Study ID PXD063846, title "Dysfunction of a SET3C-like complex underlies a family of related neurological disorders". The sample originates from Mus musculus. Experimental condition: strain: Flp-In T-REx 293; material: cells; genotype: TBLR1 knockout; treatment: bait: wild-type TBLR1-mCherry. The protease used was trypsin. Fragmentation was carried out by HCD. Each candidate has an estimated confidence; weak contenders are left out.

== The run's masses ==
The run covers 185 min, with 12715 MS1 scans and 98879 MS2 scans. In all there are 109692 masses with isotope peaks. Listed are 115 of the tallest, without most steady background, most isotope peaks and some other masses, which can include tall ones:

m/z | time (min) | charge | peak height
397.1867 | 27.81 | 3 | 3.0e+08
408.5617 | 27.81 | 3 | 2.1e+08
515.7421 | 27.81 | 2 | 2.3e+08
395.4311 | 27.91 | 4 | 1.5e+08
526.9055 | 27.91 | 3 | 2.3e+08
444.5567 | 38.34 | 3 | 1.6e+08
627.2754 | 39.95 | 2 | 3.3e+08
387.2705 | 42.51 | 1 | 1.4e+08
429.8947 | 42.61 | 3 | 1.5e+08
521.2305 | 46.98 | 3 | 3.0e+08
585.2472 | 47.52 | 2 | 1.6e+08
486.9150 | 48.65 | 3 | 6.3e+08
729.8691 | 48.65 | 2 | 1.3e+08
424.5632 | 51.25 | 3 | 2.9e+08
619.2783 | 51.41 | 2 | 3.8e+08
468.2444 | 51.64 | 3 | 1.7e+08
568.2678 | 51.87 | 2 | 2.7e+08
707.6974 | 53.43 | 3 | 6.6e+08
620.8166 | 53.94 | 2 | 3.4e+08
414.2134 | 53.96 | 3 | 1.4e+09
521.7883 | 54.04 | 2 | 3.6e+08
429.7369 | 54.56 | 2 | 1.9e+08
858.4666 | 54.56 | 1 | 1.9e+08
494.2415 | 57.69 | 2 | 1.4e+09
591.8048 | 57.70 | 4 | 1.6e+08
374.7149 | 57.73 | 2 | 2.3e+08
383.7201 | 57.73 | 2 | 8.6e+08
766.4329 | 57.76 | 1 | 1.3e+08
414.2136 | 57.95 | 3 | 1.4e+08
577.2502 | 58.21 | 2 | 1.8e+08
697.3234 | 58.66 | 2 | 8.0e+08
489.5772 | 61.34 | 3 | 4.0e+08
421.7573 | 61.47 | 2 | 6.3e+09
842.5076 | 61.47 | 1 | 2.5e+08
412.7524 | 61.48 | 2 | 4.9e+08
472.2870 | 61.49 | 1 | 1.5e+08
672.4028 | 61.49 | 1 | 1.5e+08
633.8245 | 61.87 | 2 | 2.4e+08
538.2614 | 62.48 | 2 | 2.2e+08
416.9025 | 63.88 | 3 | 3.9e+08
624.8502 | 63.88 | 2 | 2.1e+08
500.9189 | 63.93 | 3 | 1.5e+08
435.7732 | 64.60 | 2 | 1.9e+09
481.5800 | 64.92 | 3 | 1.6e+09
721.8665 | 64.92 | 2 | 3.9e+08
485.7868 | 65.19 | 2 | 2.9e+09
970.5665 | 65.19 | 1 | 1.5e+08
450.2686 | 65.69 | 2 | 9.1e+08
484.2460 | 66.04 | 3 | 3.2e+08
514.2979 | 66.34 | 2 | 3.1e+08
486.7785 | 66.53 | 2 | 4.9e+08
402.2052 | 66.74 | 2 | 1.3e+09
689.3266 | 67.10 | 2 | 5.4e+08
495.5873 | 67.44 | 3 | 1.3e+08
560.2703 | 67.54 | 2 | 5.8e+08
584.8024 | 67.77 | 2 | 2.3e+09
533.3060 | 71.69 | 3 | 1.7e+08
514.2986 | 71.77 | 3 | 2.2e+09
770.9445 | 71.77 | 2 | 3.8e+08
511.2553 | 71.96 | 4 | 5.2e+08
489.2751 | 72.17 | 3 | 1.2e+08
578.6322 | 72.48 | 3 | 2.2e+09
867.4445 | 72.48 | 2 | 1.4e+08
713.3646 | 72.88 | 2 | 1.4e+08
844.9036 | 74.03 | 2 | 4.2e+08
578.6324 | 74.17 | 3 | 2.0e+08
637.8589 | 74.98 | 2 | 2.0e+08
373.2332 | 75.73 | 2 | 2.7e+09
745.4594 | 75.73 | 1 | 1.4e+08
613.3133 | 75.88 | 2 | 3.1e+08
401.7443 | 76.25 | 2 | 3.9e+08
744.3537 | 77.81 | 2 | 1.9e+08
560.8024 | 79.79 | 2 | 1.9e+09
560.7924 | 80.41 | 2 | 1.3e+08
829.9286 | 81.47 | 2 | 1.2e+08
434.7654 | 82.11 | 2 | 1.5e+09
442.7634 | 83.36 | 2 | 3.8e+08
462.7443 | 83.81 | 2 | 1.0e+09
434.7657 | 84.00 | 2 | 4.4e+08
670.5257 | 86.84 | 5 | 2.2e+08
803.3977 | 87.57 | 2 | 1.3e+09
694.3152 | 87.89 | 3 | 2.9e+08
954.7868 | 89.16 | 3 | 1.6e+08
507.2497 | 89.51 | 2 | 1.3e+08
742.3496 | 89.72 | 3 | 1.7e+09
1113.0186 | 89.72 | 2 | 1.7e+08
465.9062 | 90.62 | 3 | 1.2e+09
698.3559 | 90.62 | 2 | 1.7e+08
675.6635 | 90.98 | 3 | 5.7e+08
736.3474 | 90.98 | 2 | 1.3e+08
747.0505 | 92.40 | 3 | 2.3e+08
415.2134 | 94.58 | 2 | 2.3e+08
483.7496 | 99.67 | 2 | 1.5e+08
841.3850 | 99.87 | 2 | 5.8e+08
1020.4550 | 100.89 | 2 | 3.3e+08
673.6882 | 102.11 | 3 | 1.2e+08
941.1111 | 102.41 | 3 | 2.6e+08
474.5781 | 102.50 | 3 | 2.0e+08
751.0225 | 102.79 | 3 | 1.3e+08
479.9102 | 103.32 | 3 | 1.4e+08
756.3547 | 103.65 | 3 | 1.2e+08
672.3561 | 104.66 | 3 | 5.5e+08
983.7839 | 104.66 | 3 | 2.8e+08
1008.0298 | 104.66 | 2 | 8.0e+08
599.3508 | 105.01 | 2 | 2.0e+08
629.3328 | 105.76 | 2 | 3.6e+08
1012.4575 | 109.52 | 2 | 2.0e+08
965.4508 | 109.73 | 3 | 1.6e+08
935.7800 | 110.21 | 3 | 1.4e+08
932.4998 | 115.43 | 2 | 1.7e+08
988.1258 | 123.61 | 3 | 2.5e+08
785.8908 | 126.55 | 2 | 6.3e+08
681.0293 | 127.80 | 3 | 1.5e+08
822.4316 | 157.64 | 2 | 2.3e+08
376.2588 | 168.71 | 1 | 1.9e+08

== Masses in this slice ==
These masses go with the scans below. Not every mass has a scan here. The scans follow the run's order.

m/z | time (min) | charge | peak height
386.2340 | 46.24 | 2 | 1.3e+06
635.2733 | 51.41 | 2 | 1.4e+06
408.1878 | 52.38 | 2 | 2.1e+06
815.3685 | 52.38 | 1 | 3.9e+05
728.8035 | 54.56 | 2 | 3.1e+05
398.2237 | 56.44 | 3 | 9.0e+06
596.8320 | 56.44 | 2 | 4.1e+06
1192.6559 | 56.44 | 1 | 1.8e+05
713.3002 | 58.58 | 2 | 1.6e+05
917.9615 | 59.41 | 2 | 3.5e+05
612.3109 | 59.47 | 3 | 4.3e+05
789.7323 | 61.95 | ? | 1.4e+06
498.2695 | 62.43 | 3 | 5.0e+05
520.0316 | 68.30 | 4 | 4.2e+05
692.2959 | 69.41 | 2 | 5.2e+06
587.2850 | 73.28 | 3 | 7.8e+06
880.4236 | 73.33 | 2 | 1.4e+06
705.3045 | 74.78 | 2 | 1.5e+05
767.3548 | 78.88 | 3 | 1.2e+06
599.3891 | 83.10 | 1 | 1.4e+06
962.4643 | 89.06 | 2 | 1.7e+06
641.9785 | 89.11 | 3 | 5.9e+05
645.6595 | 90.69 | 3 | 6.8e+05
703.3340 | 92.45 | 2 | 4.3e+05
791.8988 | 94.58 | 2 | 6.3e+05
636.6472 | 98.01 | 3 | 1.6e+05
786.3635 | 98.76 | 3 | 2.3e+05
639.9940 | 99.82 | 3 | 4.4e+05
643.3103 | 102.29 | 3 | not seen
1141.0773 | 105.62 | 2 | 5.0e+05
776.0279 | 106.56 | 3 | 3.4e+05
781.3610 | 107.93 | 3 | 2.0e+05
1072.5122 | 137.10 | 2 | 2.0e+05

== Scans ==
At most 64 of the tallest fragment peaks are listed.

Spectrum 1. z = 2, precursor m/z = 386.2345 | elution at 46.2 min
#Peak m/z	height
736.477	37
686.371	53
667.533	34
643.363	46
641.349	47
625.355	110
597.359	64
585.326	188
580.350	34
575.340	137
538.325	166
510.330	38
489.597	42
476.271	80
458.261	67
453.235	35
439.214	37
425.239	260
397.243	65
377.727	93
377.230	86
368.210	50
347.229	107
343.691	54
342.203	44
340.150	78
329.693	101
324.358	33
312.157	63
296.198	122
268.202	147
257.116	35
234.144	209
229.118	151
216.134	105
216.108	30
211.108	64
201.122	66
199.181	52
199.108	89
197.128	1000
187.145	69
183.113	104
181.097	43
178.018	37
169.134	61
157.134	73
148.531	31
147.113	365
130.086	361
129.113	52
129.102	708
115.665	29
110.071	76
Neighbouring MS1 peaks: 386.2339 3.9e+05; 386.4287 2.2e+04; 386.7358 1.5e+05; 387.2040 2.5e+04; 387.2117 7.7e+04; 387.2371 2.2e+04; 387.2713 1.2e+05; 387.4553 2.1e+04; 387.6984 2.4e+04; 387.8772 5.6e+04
Annotation: y(1) +K 147.113 | y(3) +SI 347.229 | y(5) +DI 575.340 | b(2) +VP 197.128 | b(3) +D 312.157 | b(4) +I 425.239 | b(6) +SI 625.355 | y(1)-H2O 129.102 | y(1)-NH3 130.086 | a(2) 169.134 | a(4) 397.243 | a(6) 597.359 | parent-H2O^2+ 377.230 | int(IS-H2O) 183.113 | int(IS) 201.122 | int(DI) 229.118
Proposed sequence: VPDISIK (40%)

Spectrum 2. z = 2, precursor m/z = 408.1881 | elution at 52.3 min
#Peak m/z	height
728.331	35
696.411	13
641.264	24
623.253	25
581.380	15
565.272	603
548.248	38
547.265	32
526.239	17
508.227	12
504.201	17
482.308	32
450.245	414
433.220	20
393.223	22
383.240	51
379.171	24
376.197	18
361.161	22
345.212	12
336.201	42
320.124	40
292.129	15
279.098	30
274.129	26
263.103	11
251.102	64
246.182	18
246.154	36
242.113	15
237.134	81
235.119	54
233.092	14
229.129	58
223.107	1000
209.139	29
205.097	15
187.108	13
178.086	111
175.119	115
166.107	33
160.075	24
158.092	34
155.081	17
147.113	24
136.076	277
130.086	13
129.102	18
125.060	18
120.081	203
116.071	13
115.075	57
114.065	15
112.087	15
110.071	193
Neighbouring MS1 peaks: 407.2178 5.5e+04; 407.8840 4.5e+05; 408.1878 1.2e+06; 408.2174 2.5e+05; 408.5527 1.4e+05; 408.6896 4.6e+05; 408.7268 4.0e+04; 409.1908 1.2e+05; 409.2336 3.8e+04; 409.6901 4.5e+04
Annotation: y(1) +R 175.119 | y(2) +A 246.154 | y(3) +F 393.223 | y(4) +G 450.245 | y(5) +D 565.272 | y(6) +Y 728.331 | b(2) +SY 251.102 | y(1)-NH3 158.092 | y(2)-NH3 229.129 | y(3)-NH3 376.197 | y(4)-NH3 433.220 | y(5)-H2O 547.265 | y(5)-NH3 548.248 | b(2)-H2O 233.092 | a(2) 223.107 | int(GF) 205.097 | int(YD) 279.098 | int(DGF) 320.124 | imm R-NH3 112.087 | imm F 120.081 | imm Y 136.076
Proposed sequence: SYDGFAR (99%)

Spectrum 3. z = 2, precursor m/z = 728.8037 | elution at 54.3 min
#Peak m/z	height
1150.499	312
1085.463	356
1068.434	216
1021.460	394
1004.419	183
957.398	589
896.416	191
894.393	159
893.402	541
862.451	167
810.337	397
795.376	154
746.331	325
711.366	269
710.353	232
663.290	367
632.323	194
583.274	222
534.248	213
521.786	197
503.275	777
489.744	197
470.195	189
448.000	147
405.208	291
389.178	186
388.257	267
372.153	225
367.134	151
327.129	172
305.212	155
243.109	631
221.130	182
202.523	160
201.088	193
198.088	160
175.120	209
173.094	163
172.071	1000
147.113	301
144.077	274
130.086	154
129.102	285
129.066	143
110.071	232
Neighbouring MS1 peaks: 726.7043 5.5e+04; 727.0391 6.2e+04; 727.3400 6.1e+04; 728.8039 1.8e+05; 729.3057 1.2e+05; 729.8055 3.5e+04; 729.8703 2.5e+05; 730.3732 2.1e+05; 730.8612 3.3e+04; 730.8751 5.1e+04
Annotation: y(1) +R 175.120 | y(3) +TE 405.208 | y(4) +E 534.248 | y(5) +E 663.290 | y(6) +M(ox) 810.337 | y(7) +F 957.398 | y(8) +Q 1085.463 | b(2) +(cam)-GG 172.071 | b(3) +A 243.109 | b(4) +E 372.153 | y(6)-CH4SO 746.331 | y(7)-CH4SO 893.402 | y(7)-H2O^2+ 470.195 | y(8)-CH4SO 1021.460 | y(8)-NH3 1068.434 | y(9)-CH4SO 1150.499 | a(2) 144.077
Proposed sequence: (cam)-GGAEQFM(ox)EETER (75%)

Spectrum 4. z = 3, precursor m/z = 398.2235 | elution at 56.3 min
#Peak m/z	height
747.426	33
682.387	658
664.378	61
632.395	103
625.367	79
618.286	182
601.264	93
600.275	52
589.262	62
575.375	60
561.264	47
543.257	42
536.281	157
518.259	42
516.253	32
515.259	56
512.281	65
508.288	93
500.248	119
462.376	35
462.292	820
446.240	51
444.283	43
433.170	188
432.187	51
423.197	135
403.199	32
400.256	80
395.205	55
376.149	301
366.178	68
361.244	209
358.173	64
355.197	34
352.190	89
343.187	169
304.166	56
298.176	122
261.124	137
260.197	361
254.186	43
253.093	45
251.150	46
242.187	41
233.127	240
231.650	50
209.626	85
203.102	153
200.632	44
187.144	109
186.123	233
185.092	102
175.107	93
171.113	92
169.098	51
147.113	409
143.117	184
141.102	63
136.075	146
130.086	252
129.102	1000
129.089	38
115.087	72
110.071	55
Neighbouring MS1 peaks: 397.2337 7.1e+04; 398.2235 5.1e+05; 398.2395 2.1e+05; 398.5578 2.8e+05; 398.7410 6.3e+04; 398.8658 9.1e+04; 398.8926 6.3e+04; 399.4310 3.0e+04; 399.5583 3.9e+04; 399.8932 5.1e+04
Annotation: y(1) +K 147.113 | y(2) +I 260.197 | y(3) +T 361.244 | y(4) +T 462.292 | y(4)^2+ 231.650 | y(5) +I 575.375 | y(6) +G 632.395 | y(7) +D 747.426 | y(8)^3+ +Y 304.166 | b(2) +GK 186.123 | b(4) +PY 446.240 | b(5) +D 561.264 | b(6) +G 618.286 | y(1)-H2O 129.102 | y(1)-NH3 130.086 | y(2)-H2O 242.187 | y(4)-H2O 444.283 | b(2)-NH3 169.098 | b(5)-H2O 543.257 | b(6)-H2O 600.275 | b(6)-NH3 601.264 | b(10)-NH3^2+ 515.259 | int(PYD) 376.149 | int(PYDG) 433.170 | imm Y 136.075
Proposed sequence: GKPYDGITTIK (99%)

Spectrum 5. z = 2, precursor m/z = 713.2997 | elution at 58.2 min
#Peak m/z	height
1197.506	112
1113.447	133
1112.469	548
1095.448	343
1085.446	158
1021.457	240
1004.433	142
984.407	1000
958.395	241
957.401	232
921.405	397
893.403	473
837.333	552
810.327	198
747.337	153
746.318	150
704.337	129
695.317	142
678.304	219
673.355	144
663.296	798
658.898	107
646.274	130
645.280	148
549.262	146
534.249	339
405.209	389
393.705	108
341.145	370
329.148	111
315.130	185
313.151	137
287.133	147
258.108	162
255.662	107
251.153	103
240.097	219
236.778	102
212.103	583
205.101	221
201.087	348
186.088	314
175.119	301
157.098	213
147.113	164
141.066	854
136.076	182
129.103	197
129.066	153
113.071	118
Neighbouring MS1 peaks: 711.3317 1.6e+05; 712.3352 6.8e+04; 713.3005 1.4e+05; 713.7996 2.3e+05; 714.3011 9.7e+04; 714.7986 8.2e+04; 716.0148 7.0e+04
Annotation: y(1) +R 175.119 | y(3) +TE 405.209 | y(4) +E 534.249 | y(5) +E 663.296 | y(6) +M(ox) 810.327 | y(7) +F 957.401 | y(8) +Q 1085.446 | b(2) +(+26)-GG 141.066 | b(3) +A 212.103 | b(4) +E 341.145 | y(2)-NH3 287.133 | y(5)-H2O 645.280 | y(5)-NH3 646.274 | y(7)-CH4SO 893.403 | y(8)-CH4SO 1021.457 | a(2) 113.071 | a(4) 313.151 | int(GAE-H2O) 240.097 | int(GAE) 258.108 | int(AEQ) 329.148
Proposed sequence: (+26)-GGAEQFM(ox)EETER (90%)

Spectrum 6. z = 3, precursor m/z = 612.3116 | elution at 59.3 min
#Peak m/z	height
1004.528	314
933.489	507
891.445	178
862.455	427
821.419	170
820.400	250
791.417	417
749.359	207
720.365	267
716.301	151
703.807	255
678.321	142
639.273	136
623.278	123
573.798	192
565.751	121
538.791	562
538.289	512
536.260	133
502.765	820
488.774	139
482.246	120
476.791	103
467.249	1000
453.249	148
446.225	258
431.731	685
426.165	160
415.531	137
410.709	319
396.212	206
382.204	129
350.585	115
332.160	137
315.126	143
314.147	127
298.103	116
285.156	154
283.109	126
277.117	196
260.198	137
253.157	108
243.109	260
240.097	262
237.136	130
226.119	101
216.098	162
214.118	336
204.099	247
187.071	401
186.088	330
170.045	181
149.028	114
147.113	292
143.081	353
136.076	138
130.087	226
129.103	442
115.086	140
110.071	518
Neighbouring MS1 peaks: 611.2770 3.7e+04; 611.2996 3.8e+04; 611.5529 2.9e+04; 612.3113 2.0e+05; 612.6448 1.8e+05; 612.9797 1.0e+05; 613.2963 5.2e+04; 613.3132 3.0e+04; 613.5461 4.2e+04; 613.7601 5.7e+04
Annotation: y(2) +QG 204.099 | y(3) +Q 332.160 | b(8) 791.417 | b(8)^2+ 396.212 | b(9) +A 862.455 | b(9)^2+ 431.731 | b(10) +A 933.489 | b(10)^2+ 467.249 | b(11) +A 1004.528 | b(11)^2+ 502.765 | b(12)^2+ +A 538.289 | b(13)^2+ +A 573.798 | y(2)-H2O 186.088 | y(2)-NH3 187.071 | y(3)-H2O 314.147 | y(3)-NH3 315.126 | int(AA-CO) 115.086 | int(AA) 143.081 | int(AAA) 214.118 | int(TN) 216.098 | int(NQ) 243.109 | int(AAAA) 285.156 | imm H 110.071 | b(12)^2+ 13C 538.791
Proposed sequence: LAQQHAAAAAAAAAATNQQG (90%)

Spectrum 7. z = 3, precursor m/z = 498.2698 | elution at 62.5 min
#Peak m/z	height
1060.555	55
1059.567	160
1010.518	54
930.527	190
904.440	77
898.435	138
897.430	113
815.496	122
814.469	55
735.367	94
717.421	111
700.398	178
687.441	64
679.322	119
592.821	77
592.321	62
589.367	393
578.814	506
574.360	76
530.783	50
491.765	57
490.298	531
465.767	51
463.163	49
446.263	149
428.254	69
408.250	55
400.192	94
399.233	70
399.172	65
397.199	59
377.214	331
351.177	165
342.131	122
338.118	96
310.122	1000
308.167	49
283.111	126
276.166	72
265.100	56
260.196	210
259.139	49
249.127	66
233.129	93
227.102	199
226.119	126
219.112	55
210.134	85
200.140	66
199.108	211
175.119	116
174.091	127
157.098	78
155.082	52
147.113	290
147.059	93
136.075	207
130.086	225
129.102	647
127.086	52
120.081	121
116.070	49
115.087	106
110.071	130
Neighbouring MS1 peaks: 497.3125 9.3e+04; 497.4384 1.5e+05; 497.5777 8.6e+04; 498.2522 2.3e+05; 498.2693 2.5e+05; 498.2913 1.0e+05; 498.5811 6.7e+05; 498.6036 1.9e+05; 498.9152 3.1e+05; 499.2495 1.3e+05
Annotation: y(1) +R 175.119 | y(2) +T 276.166 | y(3) +T 377.214 | y(4) +L 490.298 | y(5) +V 589.367 | y(6) +Q 717.421 | y(7) +P 814.469 | b(2) +AK 200.140 | b(6) 679.322 | b(8) +PQ 904.440 | y(2)-NH3 259.139 | y(6)-NH3 700.398 | y(7)-NH3^2+ 399.233 | imm F 120.081
Proposed sequence: AKQM(ox)FGPQVLTTR (99%)

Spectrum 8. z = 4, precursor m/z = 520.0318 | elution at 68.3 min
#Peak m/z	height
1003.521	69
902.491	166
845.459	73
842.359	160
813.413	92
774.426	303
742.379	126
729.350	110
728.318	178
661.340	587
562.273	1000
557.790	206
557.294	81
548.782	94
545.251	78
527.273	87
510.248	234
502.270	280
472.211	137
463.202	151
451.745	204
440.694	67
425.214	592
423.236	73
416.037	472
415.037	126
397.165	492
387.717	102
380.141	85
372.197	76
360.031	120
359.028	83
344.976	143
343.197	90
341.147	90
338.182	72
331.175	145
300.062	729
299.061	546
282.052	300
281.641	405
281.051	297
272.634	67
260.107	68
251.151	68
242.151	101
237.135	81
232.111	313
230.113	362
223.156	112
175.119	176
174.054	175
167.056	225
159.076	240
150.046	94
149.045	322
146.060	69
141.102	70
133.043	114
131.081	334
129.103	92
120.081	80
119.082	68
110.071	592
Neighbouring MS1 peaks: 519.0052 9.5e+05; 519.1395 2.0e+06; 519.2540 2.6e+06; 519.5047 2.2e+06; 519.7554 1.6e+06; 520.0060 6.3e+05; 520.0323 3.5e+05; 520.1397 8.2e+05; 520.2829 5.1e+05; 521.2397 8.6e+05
Annotation: none
Proposed sequence: unidentified

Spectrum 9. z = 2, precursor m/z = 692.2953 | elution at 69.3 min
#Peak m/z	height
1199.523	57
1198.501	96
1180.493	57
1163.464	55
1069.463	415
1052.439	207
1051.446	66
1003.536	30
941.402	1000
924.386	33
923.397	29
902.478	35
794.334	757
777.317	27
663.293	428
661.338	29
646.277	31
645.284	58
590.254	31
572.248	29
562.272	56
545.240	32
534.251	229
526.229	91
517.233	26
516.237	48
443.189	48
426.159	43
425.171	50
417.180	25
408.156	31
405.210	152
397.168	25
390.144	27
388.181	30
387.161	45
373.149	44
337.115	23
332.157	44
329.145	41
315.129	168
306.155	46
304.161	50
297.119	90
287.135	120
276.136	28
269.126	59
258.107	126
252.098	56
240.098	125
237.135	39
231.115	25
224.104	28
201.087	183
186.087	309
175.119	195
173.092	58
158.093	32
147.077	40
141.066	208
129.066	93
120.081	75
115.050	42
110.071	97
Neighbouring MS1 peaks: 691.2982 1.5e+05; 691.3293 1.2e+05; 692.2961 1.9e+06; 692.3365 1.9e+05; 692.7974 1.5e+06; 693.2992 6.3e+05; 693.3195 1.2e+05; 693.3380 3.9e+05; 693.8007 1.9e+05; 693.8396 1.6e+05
Compared with scan 5, this peptide measures about 42.01 Da lighter. The peaks in common include that scan's y(1), y(3), y(4) and y(5).
Annotation: y(1) +R 175.119 | y(2) +E 304.161 | y(3) +T 405.210 | y(4) +E 534.251 | y(5) +E 663.293 | y(6) +M 794.334 | y(7) +F 941.402 | y(8) +Q 1069.463 | y(9) +E 1198.501 | b(2) +GG 115.050 | b(3) +A 186.087 | b(4) +E 315.129 | b(5) +Q 443.189 | b(6) +F 590.254 | y(2)-NH3 287.135 | y(3)-NH3 388.181 | y(4)-H2O 516.237 | y(5)-H2O 645.284 | y(7)-H2O 923.397 | y(8)-H2O 1051.446 | y(8)-NH3 1052.439 | y(8)-H2O^2+ 526.229 | y(9)-H2O 1180.493 | b(4)-H2O 297.119 | b(5)-NH3 426.159 | b(6)-H2O 572.248 | a(3) 158.093 | int(GA) 129.066 | int(AE-CO) 173.092 | int(AE) 201.087 | int(EQ-H2O) 240.098 | int(EQ) 258.107 | int(QF) 276.136 | int(AEQ) 329.145 | int(FME) 408.156 | imm F 120.081
Proposed sequence: GGAEQFMEETER (99%)

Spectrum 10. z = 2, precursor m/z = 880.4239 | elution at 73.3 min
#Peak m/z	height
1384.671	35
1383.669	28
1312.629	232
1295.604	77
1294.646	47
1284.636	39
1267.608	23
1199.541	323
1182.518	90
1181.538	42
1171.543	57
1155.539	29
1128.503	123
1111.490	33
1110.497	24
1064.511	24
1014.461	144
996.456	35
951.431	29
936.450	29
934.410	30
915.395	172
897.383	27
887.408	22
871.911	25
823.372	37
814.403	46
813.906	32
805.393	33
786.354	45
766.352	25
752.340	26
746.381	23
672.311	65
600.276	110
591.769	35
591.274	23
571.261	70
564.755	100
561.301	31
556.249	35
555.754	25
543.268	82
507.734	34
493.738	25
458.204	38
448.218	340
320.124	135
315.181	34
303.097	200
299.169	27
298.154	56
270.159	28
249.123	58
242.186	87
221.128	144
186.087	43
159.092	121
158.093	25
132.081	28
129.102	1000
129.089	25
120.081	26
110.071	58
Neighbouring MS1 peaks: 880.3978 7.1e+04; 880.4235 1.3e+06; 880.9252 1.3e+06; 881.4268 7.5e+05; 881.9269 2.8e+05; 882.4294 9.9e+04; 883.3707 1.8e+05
Annotation: y(2) +WD 320.124 | y(3) +K 448.218 | y(4) +I 561.301 | y(6) +NA 746.381 | y(12) 1383.669 | b(2) +TF 249.123 | b(5) +QGH 571.261 | b(6) +T 672.311 | b(7) +N 786.354 | b(8) +E 915.395 | b(8)^2+ 458.204 | b(9) +V 1014.461 | b(9)^2+ 507.734 | b(10) +N 1128.503 | b(10)^2+ 564.755 | b(11) +A 1199.541 | b(11)^2+ 600.276 | b(12) +I 1312.629 | b(14)^2+ +KW 813.906 | b(8)-H2O 897.383 | b(9)-H2O 996.456 | b(10)-H2O 1110.497 | b(10)-NH3 1111.490 | b(10)-H2O^2+ 555.754 | b(10)-NH3^2+ 556.249 | b(11)-H2O 1181.538 | b(11)-NH3 1182.518 | b(11)-H2O^2+ 591.274 | b(11)-NH3^2+ 591.769 | b(12)-NH3 1295.604 | b(14)-NH3^2+ 805.393 | a(2) 221.128 | a(5) 543.268 | a(11) 1171.543 | a(12) 1284.636 | parent-NH3^2+ 871.911 | int(QG-CO) 158.093 | int(QG) 186.087 | int(IK) 242.186 | int(NAI) 299.169 | int(KW) 315.181 | imm H 110.071 | imm F 120.081 | imm W 159.092 | b(14)^2+ 13C 814.403 | y(12) 13C 1384.671
Proposed sequence: TFQGHTNEVNAIKWD (99%)

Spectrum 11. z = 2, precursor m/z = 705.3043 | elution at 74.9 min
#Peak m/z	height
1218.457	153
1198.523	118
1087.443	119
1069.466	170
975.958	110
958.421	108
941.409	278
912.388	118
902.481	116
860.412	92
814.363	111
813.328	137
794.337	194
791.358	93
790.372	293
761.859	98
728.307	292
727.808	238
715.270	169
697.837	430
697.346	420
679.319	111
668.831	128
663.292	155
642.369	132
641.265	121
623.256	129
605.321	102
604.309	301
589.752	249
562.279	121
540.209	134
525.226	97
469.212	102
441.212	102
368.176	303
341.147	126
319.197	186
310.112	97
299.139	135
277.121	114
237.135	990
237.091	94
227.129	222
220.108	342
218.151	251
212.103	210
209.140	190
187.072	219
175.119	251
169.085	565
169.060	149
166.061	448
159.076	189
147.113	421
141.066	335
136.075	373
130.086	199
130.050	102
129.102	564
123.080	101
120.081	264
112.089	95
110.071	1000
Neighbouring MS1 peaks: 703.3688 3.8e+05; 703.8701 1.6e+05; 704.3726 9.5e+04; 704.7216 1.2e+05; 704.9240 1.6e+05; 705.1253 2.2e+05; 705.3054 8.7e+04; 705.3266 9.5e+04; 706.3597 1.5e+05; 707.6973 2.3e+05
Against scan 5, the neutral mass is about 15.99 Da lighter. Shared peaks include scan 5's b(2), b(3), b(4), y(1) and y(5). Moved by the same mass: scan 5's y(6) to 794.337, y(7) to 941.409, y(8) to 1069.466.
Annotation: y(1) +R 175.119 | y(5) 663.292 | y(6) +M 794.337 | y(7) +F 941.409 | y(8) +Q 1069.466 | y(9) +E 1198.523 | b(2) +(+26)-GG 141.066 | b(3) +A 212.103 | b(4) +E 341.147 | b(5) +Q 469.212 | b(11)-NH3 1218.457 | a(5) 441.212 | imm F 120.081
Proposed sequence: (+26)-GGAEQFMEETER (85%)

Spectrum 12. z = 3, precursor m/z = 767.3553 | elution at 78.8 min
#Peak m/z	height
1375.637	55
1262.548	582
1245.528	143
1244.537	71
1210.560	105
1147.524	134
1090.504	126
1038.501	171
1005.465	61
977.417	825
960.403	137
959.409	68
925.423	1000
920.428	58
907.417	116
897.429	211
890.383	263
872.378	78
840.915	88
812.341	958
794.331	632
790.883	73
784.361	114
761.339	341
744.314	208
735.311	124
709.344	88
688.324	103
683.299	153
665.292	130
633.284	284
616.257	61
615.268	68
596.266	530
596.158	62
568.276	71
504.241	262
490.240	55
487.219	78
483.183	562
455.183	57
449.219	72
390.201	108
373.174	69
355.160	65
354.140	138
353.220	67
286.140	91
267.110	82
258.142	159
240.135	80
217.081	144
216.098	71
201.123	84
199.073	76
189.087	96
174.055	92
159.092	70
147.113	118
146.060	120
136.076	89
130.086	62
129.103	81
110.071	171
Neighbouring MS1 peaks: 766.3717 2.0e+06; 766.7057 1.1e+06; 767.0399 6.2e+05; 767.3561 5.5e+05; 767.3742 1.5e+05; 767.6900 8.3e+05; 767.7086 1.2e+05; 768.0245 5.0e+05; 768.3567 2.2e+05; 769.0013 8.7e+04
Annotation: y(1) +K 147.113 | y(3) +NE 390.201 | y(4) +N 504.241 | y(5) +E 633.284 | y(6) +Q 761.339 | y(7) +E 890.383 | y(8) +S 977.417 | y(9) +L 1090.504 | y(10) +G 1147.524 | y(11) +D 1262.548 | y(12) +I 1375.637 | y(12)^2+ 688.324 | b(2) +SE 217.081 | b(3) +H 354.140 | b(4) +E 483.183 | b(5) +I 596.266 | b(6) +S 683.299 | b(7) +E 812.341 | b(8) +I 925.423 | b(9) +I 1038.501 | b(11) +DG 1210.560 | y(1)-H2O 129.103 | y(1)-NH3 130.086 | y(2)-H2O 258.142 | y(3)-NH3 373.174 | y(4)-NH3 487.219 | y(5)-H2O 615.268 | y(5)-NH3 616.257 | y(6)-NH3 744.314 | y(7)-H2O 872.378 | y(8)-H2O 959.409 | y(8)-NH3 960.403 | y(11)-H2O 1244.537 | y(11)-NH3 1245.528 | b(2)-H2O 199.073 | b(6)-H2O 665.292 | b(7)-H2O 794.331 | b(8)-H2O 907.417 | a(2) 189.087 | a(5) 568.276 | a(8) 897.429 | int(IS) 201.123 | int(EH) 267.110 | int(IDG) 286.140 | imm H 110.071
Proposed sequence: SEHEISEIIDGLSEQENNEK (99%)

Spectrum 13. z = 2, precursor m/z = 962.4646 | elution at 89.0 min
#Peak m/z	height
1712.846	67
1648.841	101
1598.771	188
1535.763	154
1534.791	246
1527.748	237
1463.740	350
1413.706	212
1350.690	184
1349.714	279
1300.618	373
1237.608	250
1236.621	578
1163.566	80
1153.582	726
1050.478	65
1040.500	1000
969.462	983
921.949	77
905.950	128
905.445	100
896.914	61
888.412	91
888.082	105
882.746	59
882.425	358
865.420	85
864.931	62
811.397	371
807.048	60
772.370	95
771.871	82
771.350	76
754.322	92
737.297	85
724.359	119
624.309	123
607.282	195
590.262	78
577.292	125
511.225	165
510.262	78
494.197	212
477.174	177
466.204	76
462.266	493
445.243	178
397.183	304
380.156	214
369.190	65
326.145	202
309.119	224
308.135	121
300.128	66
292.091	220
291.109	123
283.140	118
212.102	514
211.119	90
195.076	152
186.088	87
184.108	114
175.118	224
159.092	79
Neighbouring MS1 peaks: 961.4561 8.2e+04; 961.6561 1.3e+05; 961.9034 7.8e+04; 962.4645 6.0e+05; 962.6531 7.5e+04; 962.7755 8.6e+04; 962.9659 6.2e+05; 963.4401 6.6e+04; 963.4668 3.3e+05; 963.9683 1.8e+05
Annotation: y(1) +R 175.118 | y(4) +STV 462.266 | y(5) +D 577.292 | y(6) +F 724.359 | y(7) +S 811.397 | y(8) +A 882.425 | y(9) +S 969.462 | y(10) +A 1040.500 | y(11) +L 1153.582 | y(12) +M(ox) 1300.618 | y(13) +L 1413.706 | y(14) +N 1527.748 | y(15) +A 1598.771 | y(16) +N 1712.846 | y(17)^2+ +P 905.445 | b(2) +NP 212.102 | b(3) +N 326.145 | b(4) +A 397.183 | b(5) +N 511.225 | b(6) +L 624.309 | b(7) +M(ox) 771.350 | y(4)-NH3 445.243 | y(12)-CH4SO 1236.621 | y(14)-CH4SO 1463.740 | y(15)-CH4SO 1534.791 | b(2)-NH3 195.076 | b(3)-H2O 308.135 | b(3)-NH3 309.119 | b(4)-NH3 380.156 | b(5)-NH3 494.197 | b(6)-NH3 607.282 | b(7)-NH3 754.322 | a(2) 184.108 | a(4) 369.190 | int(NA) 186.088 | int(PNA) 283.140 | int(NAN) 300.128 | y(17)^2+ 13C 905.950
Proposed sequence: NPNANLM(ox)LASASFDSTVR (99%)

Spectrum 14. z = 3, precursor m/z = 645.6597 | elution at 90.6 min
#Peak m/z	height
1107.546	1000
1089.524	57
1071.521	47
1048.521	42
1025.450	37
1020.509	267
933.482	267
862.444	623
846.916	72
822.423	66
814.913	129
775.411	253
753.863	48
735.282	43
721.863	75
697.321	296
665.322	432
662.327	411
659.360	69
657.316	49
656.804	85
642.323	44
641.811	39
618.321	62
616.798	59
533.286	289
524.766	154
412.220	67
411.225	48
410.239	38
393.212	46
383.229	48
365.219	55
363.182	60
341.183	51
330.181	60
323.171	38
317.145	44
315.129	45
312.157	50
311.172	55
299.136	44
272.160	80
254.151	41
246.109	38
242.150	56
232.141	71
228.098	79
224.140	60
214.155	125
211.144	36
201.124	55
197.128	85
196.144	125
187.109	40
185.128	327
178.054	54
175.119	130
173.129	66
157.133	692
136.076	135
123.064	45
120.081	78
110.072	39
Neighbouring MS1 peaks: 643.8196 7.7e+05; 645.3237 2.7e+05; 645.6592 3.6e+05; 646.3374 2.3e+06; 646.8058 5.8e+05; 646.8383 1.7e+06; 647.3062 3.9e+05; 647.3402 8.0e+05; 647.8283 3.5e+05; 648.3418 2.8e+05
Annotation: y(1) +R 175.119 | y(5) 659.360 | y(5)^2+ 330.181 | y(11)^2+ 697.321 | y(12)^2+ +I 753.863 | y(14)^2+ +SV 846.916 | b(2) +QL 242.150 | y(5)-NH3 642.323 | y(11)-CH4SO^2+ 665.322 | y(12)-CH4SO^2+ 721.863 | y(14)-CH4SO^2+ 814.913 | b(2)-H2O 224.140 | b(3)-H2O 311.172 | b(3)-NH3 312.157 | b(4)-H2O 410.239 | b(4)-NH3 411.225 | a(2) 214.155 | imm F 120.081
Proposed sequence: QLSVIPPM(ox)MFDAEQRR as its M+1 isotope (45%); QLSVIPPMM(ox)FDAEQRR as its M+1 isotope (40%)
Localization is not certain.

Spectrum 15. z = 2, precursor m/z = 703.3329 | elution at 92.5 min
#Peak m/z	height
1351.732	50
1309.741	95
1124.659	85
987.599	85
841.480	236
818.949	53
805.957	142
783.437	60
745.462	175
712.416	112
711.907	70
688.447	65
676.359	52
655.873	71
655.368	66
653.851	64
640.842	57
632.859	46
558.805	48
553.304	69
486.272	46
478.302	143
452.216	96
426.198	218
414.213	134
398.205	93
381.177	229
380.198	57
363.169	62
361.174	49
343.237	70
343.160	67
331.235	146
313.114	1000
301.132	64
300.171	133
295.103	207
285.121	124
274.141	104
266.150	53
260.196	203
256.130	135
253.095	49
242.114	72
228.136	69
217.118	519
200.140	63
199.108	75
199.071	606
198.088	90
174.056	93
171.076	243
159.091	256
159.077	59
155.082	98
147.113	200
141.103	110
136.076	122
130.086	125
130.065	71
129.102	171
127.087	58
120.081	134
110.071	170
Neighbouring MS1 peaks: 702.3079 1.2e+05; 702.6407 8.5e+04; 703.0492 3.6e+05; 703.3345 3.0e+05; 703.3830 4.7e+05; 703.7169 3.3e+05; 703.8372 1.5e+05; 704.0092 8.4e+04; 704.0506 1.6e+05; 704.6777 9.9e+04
Annotation: y(2) +PT 217.118 | y(3) +G 274.141 | y(4) +S 361.174 | b(2) +IW 300.171 | b(3) +N 414.213 | y(2)-H2O 199.108 | y(3)-H2O 256.130 | y(4)-H2O 343.160 | imm W 159.091
Proposed sequence: IWNLSENSTSGPT (90%)

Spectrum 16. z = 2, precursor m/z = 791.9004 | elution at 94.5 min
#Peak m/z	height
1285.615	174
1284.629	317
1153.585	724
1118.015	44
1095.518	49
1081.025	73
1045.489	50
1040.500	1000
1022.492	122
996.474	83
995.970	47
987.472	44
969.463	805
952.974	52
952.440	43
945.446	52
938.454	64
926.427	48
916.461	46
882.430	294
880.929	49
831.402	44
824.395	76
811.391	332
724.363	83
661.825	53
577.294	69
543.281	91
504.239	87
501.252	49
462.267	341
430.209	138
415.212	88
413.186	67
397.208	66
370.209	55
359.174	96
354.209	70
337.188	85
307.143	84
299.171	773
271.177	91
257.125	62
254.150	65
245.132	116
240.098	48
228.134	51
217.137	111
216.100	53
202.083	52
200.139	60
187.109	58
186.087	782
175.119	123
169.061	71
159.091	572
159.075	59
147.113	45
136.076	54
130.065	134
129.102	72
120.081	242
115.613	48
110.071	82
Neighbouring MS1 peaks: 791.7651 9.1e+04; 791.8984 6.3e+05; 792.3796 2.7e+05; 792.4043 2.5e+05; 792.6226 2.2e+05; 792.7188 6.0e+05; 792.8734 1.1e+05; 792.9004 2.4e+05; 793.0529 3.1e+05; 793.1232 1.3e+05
Compared with scan 13, this peptide measures about 341.13 Da lighter. The peaks in common include that scan's y(4), y(5), y(6), y(7), y(8), y(9), y(10) and y(11).
Annotation: y(1) +R 175.119 | y(4) +STV 462.267 | y(5) +D 577.294 | y(6) +F 724.363 | y(7) +S 811.391 | y(8) +A 882.430 | y(9) +S 969.463 | y(10) +A 1040.500 | y(11) +L 1153.585 | y(12) +M 1284.629 | b(2) +AN 186.087 | b(3) +L 299.171 | b(4) +M 430.209 | y(9)-NH3 952.440 | y(10)-H2O 1022.492 | b(2)-NH3 169.061 | b(4)-NH3 413.186 | a(3) 271.177 | int(AS) 159.075 | int(NL-CO) 200.139 | int(LM-CO) 217.137 | int(NL) 228.134 | int(LM) 245.132 | int(NLM) 359.174 | imm F 120.081
Proposed sequence: ANLMLASASFDSTVR (99%)

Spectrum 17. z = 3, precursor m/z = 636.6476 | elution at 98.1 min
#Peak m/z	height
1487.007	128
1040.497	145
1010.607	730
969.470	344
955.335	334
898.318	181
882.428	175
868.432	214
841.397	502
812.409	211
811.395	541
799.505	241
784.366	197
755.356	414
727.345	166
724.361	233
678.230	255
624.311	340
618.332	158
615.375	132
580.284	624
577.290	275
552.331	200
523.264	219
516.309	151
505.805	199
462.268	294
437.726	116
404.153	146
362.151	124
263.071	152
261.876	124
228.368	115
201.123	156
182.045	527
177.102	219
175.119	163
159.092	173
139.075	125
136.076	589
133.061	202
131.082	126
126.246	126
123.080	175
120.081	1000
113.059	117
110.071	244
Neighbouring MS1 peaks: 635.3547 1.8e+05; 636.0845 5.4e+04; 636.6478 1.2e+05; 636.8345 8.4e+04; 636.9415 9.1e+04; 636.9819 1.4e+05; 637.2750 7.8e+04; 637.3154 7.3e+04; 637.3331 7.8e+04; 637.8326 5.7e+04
Against scan 13, the neutral mass is about 15.99 Da lighter. Shared peaks include that scan's y(1), y(4), y(5), y(6), y(7), y(8), y(9) and y(10). Moved by the same mass: that scan's b(7) to 755.356.
Annotation: y(1) +R 175.119 | y(4) +STV 462.268 | y(5) +D 577.290 | y(6) +F 724.361 | y(7) +S 811.395 | y(8) +A 882.428 | y(9) +S 969.470 | y(10) +A 1040.497 | b(6) 624.311 | b(7) +M 755.356 | b(8) +L 868.432 | imm F 120.081
Proposed sequence: NPNANLMLASASFDSTVR (99%)

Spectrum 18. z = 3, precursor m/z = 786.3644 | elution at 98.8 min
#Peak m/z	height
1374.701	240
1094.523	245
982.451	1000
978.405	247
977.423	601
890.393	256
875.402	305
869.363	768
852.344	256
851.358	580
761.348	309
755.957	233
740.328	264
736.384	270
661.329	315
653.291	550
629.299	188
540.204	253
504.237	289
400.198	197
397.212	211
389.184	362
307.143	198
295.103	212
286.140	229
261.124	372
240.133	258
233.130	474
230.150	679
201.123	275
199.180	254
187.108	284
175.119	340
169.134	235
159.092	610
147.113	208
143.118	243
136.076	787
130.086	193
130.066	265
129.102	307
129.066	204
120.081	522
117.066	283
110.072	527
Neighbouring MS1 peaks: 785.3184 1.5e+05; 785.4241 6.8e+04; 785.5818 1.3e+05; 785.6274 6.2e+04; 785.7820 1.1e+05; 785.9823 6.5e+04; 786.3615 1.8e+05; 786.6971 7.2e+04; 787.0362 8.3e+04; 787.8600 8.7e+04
Against scan 12, the neutral mass is about 57.03 Da heavier. Shared peaks include scan 12's y(1), y(4), y(6), y(7) and y(8). Shifted by that mass: scan 12's b(4) to 540.204, b(5) to 653.291, b(6) to 740.328, b(7) to 869.363, b(8) to 982.451.
Annotation: y(1) +K 147.113 | y(4) +NNE 504.237 | y(6) +QE 761.348 | y(7) +E 890.393 | y(8) +S 977.423 | b(4) 540.204 | b(5) +I 653.291 | b(6) +S 740.328 | b(7) +E 869.363 | b(8) +I 982.451 | y(1)-H2O 129.102 | y(1)-NH3 130.086 | y(2)-NH3^2+ 130.066 | b(7)-H2O 851.358 | a(1) 117.066 | int(IDG) 286.140 | imm H 110.072
Proposed sequence: (cam)-SEHEISEIIDGLSEQENNEK (50%); SEH(cam)EISEIIDGLSEQENNEK (15%)
Localization is not certain.

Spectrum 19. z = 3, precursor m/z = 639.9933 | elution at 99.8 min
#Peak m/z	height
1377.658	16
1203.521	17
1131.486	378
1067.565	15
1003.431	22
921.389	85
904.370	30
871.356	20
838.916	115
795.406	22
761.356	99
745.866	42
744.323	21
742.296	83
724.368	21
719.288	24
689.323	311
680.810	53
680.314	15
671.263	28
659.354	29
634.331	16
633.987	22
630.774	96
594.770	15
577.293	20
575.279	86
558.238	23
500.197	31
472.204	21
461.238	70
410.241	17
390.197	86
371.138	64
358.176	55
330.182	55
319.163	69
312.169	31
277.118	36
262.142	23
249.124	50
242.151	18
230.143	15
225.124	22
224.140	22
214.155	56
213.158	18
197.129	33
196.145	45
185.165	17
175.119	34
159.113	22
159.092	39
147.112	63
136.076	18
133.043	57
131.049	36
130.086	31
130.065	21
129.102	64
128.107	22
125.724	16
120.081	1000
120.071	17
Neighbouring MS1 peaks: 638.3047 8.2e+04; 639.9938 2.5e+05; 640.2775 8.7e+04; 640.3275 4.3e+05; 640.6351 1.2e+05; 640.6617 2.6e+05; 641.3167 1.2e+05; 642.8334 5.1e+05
Annotation: y(1) +R 175.119 | y(3)^2+ +QR 230.143 | y(5) +AE 659.354 | y(5)^2+ 330.182 | y(7)^2+ +FD 461.238 | y(11) 1377.658 | y(11)^2+ 689.323 | y(12)^2+ +I 745.866 | y(13)^2+ +V 795.406 | y(14)^2+ +S 838.916 | b(2) +QL 242.151 | y(11)-H2O^2+ 680.314 | y(11)-NH3^2+ 680.810 | b(2)-H2O 224.140 | b(2)-NH3 225.124 | b(4)-H2O 410.241 | a(2) 214.155 | parent-H2O^3+ 633.987 | int(VI-CO) 185.165 | int(VI) 213.158 | int(PPMMFD) 719.288 | imm F 120.081
Proposed sequence: QLSVIPPMMFDAEQRR (98%)

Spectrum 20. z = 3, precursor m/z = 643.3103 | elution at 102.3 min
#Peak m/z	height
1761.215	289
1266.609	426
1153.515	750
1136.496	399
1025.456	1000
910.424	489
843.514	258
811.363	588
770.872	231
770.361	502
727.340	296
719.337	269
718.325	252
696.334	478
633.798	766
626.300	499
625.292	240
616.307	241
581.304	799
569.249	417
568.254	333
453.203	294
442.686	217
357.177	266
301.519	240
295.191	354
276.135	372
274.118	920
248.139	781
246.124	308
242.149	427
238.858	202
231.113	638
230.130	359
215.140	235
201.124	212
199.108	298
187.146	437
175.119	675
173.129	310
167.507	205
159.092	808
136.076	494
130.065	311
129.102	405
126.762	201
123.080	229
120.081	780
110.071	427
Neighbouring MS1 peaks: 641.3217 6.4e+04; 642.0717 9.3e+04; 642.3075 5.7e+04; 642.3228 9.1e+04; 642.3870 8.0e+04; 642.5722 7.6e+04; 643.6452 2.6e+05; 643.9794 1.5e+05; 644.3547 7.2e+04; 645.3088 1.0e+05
Annotation: y(1) +R 175.119 | y(3) +YD 453.203 | y(4) +K 581.304 | y(5) +D 696.334 | y(6) +D 811.363 | y(7) +V 910.424 | y(8) +D 1025.456 | y(9) +Q 1153.515 | y(10) +L 1266.609 | y(10)^2+ 633.798 | y(12)^2+ +SW 770.361 | b(2) +QF 276.135 | y(9)-NH3 1136.496 | y(9)-H2O^2+ 568.254 | y(10)-NH3^2+ 625.292 | y(11)-NH3^2+ 718.325 | a(2) 248.139 | int(IS-CO) 173.129 | int(IS) 201.124 | int(LQ) 242.149 | int(SW-CO) 246.124 | int(SW) 274.118 | int(LQD) 357.177 | imm F 120.081 | imm Y 136.076 | imm W 159.092
Proposed sequence: QFISWLQDVDDKYDR (99%)

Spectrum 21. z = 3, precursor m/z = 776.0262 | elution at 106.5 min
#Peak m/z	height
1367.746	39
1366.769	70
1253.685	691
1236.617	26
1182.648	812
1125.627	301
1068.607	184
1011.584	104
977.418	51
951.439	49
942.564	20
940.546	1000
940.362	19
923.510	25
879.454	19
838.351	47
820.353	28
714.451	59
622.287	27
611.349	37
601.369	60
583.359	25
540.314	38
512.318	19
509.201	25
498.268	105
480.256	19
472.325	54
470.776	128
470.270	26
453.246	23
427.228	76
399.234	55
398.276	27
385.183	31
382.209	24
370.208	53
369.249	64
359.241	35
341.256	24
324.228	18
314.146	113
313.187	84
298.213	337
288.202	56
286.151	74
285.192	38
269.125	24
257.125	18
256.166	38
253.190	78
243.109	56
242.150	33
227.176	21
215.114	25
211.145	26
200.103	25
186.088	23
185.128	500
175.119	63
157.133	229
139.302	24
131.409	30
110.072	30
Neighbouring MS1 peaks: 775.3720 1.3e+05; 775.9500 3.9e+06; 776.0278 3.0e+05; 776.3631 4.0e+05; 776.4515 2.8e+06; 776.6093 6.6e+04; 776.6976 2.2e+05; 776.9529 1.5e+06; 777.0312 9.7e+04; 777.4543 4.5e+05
Annotation: y(8) 977.418 | b(4) 509.201 | b(5) +I 622.287 | b(7) +SE 838.351 | b(8) +I 951.439 | b(7)-H2O 820.353 | imm H 110.072
Proposed sequence: (+26)-SEHEISEIIDGLSEQENNEK (35%)

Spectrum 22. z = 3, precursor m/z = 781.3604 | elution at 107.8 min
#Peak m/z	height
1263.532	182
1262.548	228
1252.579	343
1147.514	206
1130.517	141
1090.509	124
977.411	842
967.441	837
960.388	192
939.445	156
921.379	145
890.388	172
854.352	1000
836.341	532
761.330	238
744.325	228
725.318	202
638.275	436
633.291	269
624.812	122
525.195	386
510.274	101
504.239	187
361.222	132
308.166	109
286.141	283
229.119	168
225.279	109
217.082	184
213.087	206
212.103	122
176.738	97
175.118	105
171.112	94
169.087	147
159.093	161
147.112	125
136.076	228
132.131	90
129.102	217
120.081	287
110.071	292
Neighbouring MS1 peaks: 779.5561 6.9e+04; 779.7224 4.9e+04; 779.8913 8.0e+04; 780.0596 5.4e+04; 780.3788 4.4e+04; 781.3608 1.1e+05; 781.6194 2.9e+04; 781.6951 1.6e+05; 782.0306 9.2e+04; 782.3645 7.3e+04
Against scan 12, the neutral mass is about 42.02 Da heavier. Shared peaks include scan 12's y(4), y(5), y(6), y(7), y(8), y(9), y(10) and y(11). Shifted by that mass: that scan's b(4) to 525.195, b(5) to 638.275, b(6) to 725.318, b(7) to 854.352, b(8) to 967.441.
Annotation: y(1) +K 147.112 | y(4) +NNE 504.239 | y(5) +E 633.291 | y(6) +Q 761.330 | y(7) +E 890.388 | y(8) +S 977.411 | y(9) +L 1090.509 | y(10) +G 1147.514 | y(11) +D 1262.548 | b(4) 525.195 | b(5) +I 638.275 | b(6) +S 725.318 | b(7) +E 854.352 | b(8) +I 967.441 | b(11) +IDG 1252.579 | y(1)-H2O 129.102 | y(6)-NH3 744.325 | y(8)-NH3 960.388 | y(10)-NH3 1130.517 | b(7)-H2O 836.341 | a(8) 939.445 | int(GL) 171.112 | int(SE) 217.082 | int(ID) 229.119 | int(IDG) 286.141 | imm H 110.071
Proposed sequence: (ac)-SEHEISEIIDGLSEQENNEK (80%)

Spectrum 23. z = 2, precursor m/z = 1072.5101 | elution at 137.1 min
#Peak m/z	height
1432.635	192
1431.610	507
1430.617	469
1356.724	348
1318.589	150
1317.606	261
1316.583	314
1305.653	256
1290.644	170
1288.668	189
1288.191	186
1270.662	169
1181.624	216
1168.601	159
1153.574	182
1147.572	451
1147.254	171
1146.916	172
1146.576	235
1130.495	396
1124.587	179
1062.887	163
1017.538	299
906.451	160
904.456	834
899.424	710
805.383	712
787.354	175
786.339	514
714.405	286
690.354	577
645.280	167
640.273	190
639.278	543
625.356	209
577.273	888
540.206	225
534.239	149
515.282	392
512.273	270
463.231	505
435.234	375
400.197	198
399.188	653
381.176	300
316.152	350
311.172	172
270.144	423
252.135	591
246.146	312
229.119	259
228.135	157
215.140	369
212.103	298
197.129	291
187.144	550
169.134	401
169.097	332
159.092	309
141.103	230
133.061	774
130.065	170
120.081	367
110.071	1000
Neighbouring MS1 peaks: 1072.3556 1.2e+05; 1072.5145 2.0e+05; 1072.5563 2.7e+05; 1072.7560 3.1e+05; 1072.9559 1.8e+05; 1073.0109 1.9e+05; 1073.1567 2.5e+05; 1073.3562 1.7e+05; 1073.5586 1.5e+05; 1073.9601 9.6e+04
Annotation: y(7) 714.405 | b(5) 540.206 | b(6) +V 639.278 | b(7) +F 786.339 | b(8) +I 899.424 | b(10) +C(cam)A 1130.495 | b(11) +W 1316.583 | b(12) +N 1430.617 | int(NPV) 311.172 | int(SEV) 316.152 | int(PVSD) 399.188 | int(PVSDL) 512.273 | int(PVSDLL) 625.356 | imm H 110.071 | imm F 120.081 | imm W 159.092 | b(12) 13C 1431.610
Proposed sequence: GHESEVFIC(cam)AWNPVSDLLA (90%)

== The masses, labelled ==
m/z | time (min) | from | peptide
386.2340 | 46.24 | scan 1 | VPDISIK (only a guess)
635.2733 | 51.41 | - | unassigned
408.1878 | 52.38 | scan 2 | SYDGFAR
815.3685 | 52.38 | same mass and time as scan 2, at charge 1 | SYDGFAR
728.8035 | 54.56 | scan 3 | (cam)-GGAEQFM(ox)EETER (uncertain)
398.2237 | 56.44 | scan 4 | GKPYDGITTIK
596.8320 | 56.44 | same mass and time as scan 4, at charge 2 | GKPYDGITTIK
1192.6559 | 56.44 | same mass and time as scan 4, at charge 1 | GKPYDGITTIK
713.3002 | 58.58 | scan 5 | (+26)-GGAEQFM(ox)EETER
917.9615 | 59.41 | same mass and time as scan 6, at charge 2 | LAQQHAAAAAAAAAATNQQG
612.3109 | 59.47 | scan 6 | LAQQHAAAAAAAAAATNQQG
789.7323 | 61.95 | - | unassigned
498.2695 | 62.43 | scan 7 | AKQM(ox)FGPQVLTTR
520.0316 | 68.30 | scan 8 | unassigned
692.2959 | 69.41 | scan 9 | GGAEQFMEETER
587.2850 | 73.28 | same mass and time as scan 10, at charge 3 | TFQGHTNEVNAIKWD
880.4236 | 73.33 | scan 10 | TFQGHTNEVNAIKWD
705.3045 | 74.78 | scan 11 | (+26)-GGAEQFMEETER
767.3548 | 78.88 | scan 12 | SEHEISEIIDGLSEQENNEK
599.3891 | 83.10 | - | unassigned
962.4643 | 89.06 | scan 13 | NPNANLM(ox)LASASFDSTVR
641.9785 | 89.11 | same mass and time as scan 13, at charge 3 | NPNANLM(ox)LASASFDSTVR
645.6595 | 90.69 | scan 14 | QLSVIPPM(ox)MFDAEQRR as its M+1 isotope (site uncertain)
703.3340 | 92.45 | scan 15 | IWNLSENSTSGPT
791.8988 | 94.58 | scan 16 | ANLMLASASFDSTVR
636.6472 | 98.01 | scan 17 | NPNANLMLASASFDSTVR
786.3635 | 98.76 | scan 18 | (cam)-SEHEISEIIDGLSEQENNEK (uncertain)
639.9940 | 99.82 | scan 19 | QLSVIPPMMFDAEQRR
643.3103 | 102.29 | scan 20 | QFISWLQDVDDKYDR
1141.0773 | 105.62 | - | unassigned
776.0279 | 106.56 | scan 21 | (+26)-SEHEISEIIDGLSEQENNEK (only a guess)
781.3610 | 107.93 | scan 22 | (ac)-SEHEISEIIDGLSEQENNEK (uncertain)
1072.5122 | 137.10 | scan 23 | GHESEVFIC(cam)AWNPVSDLLA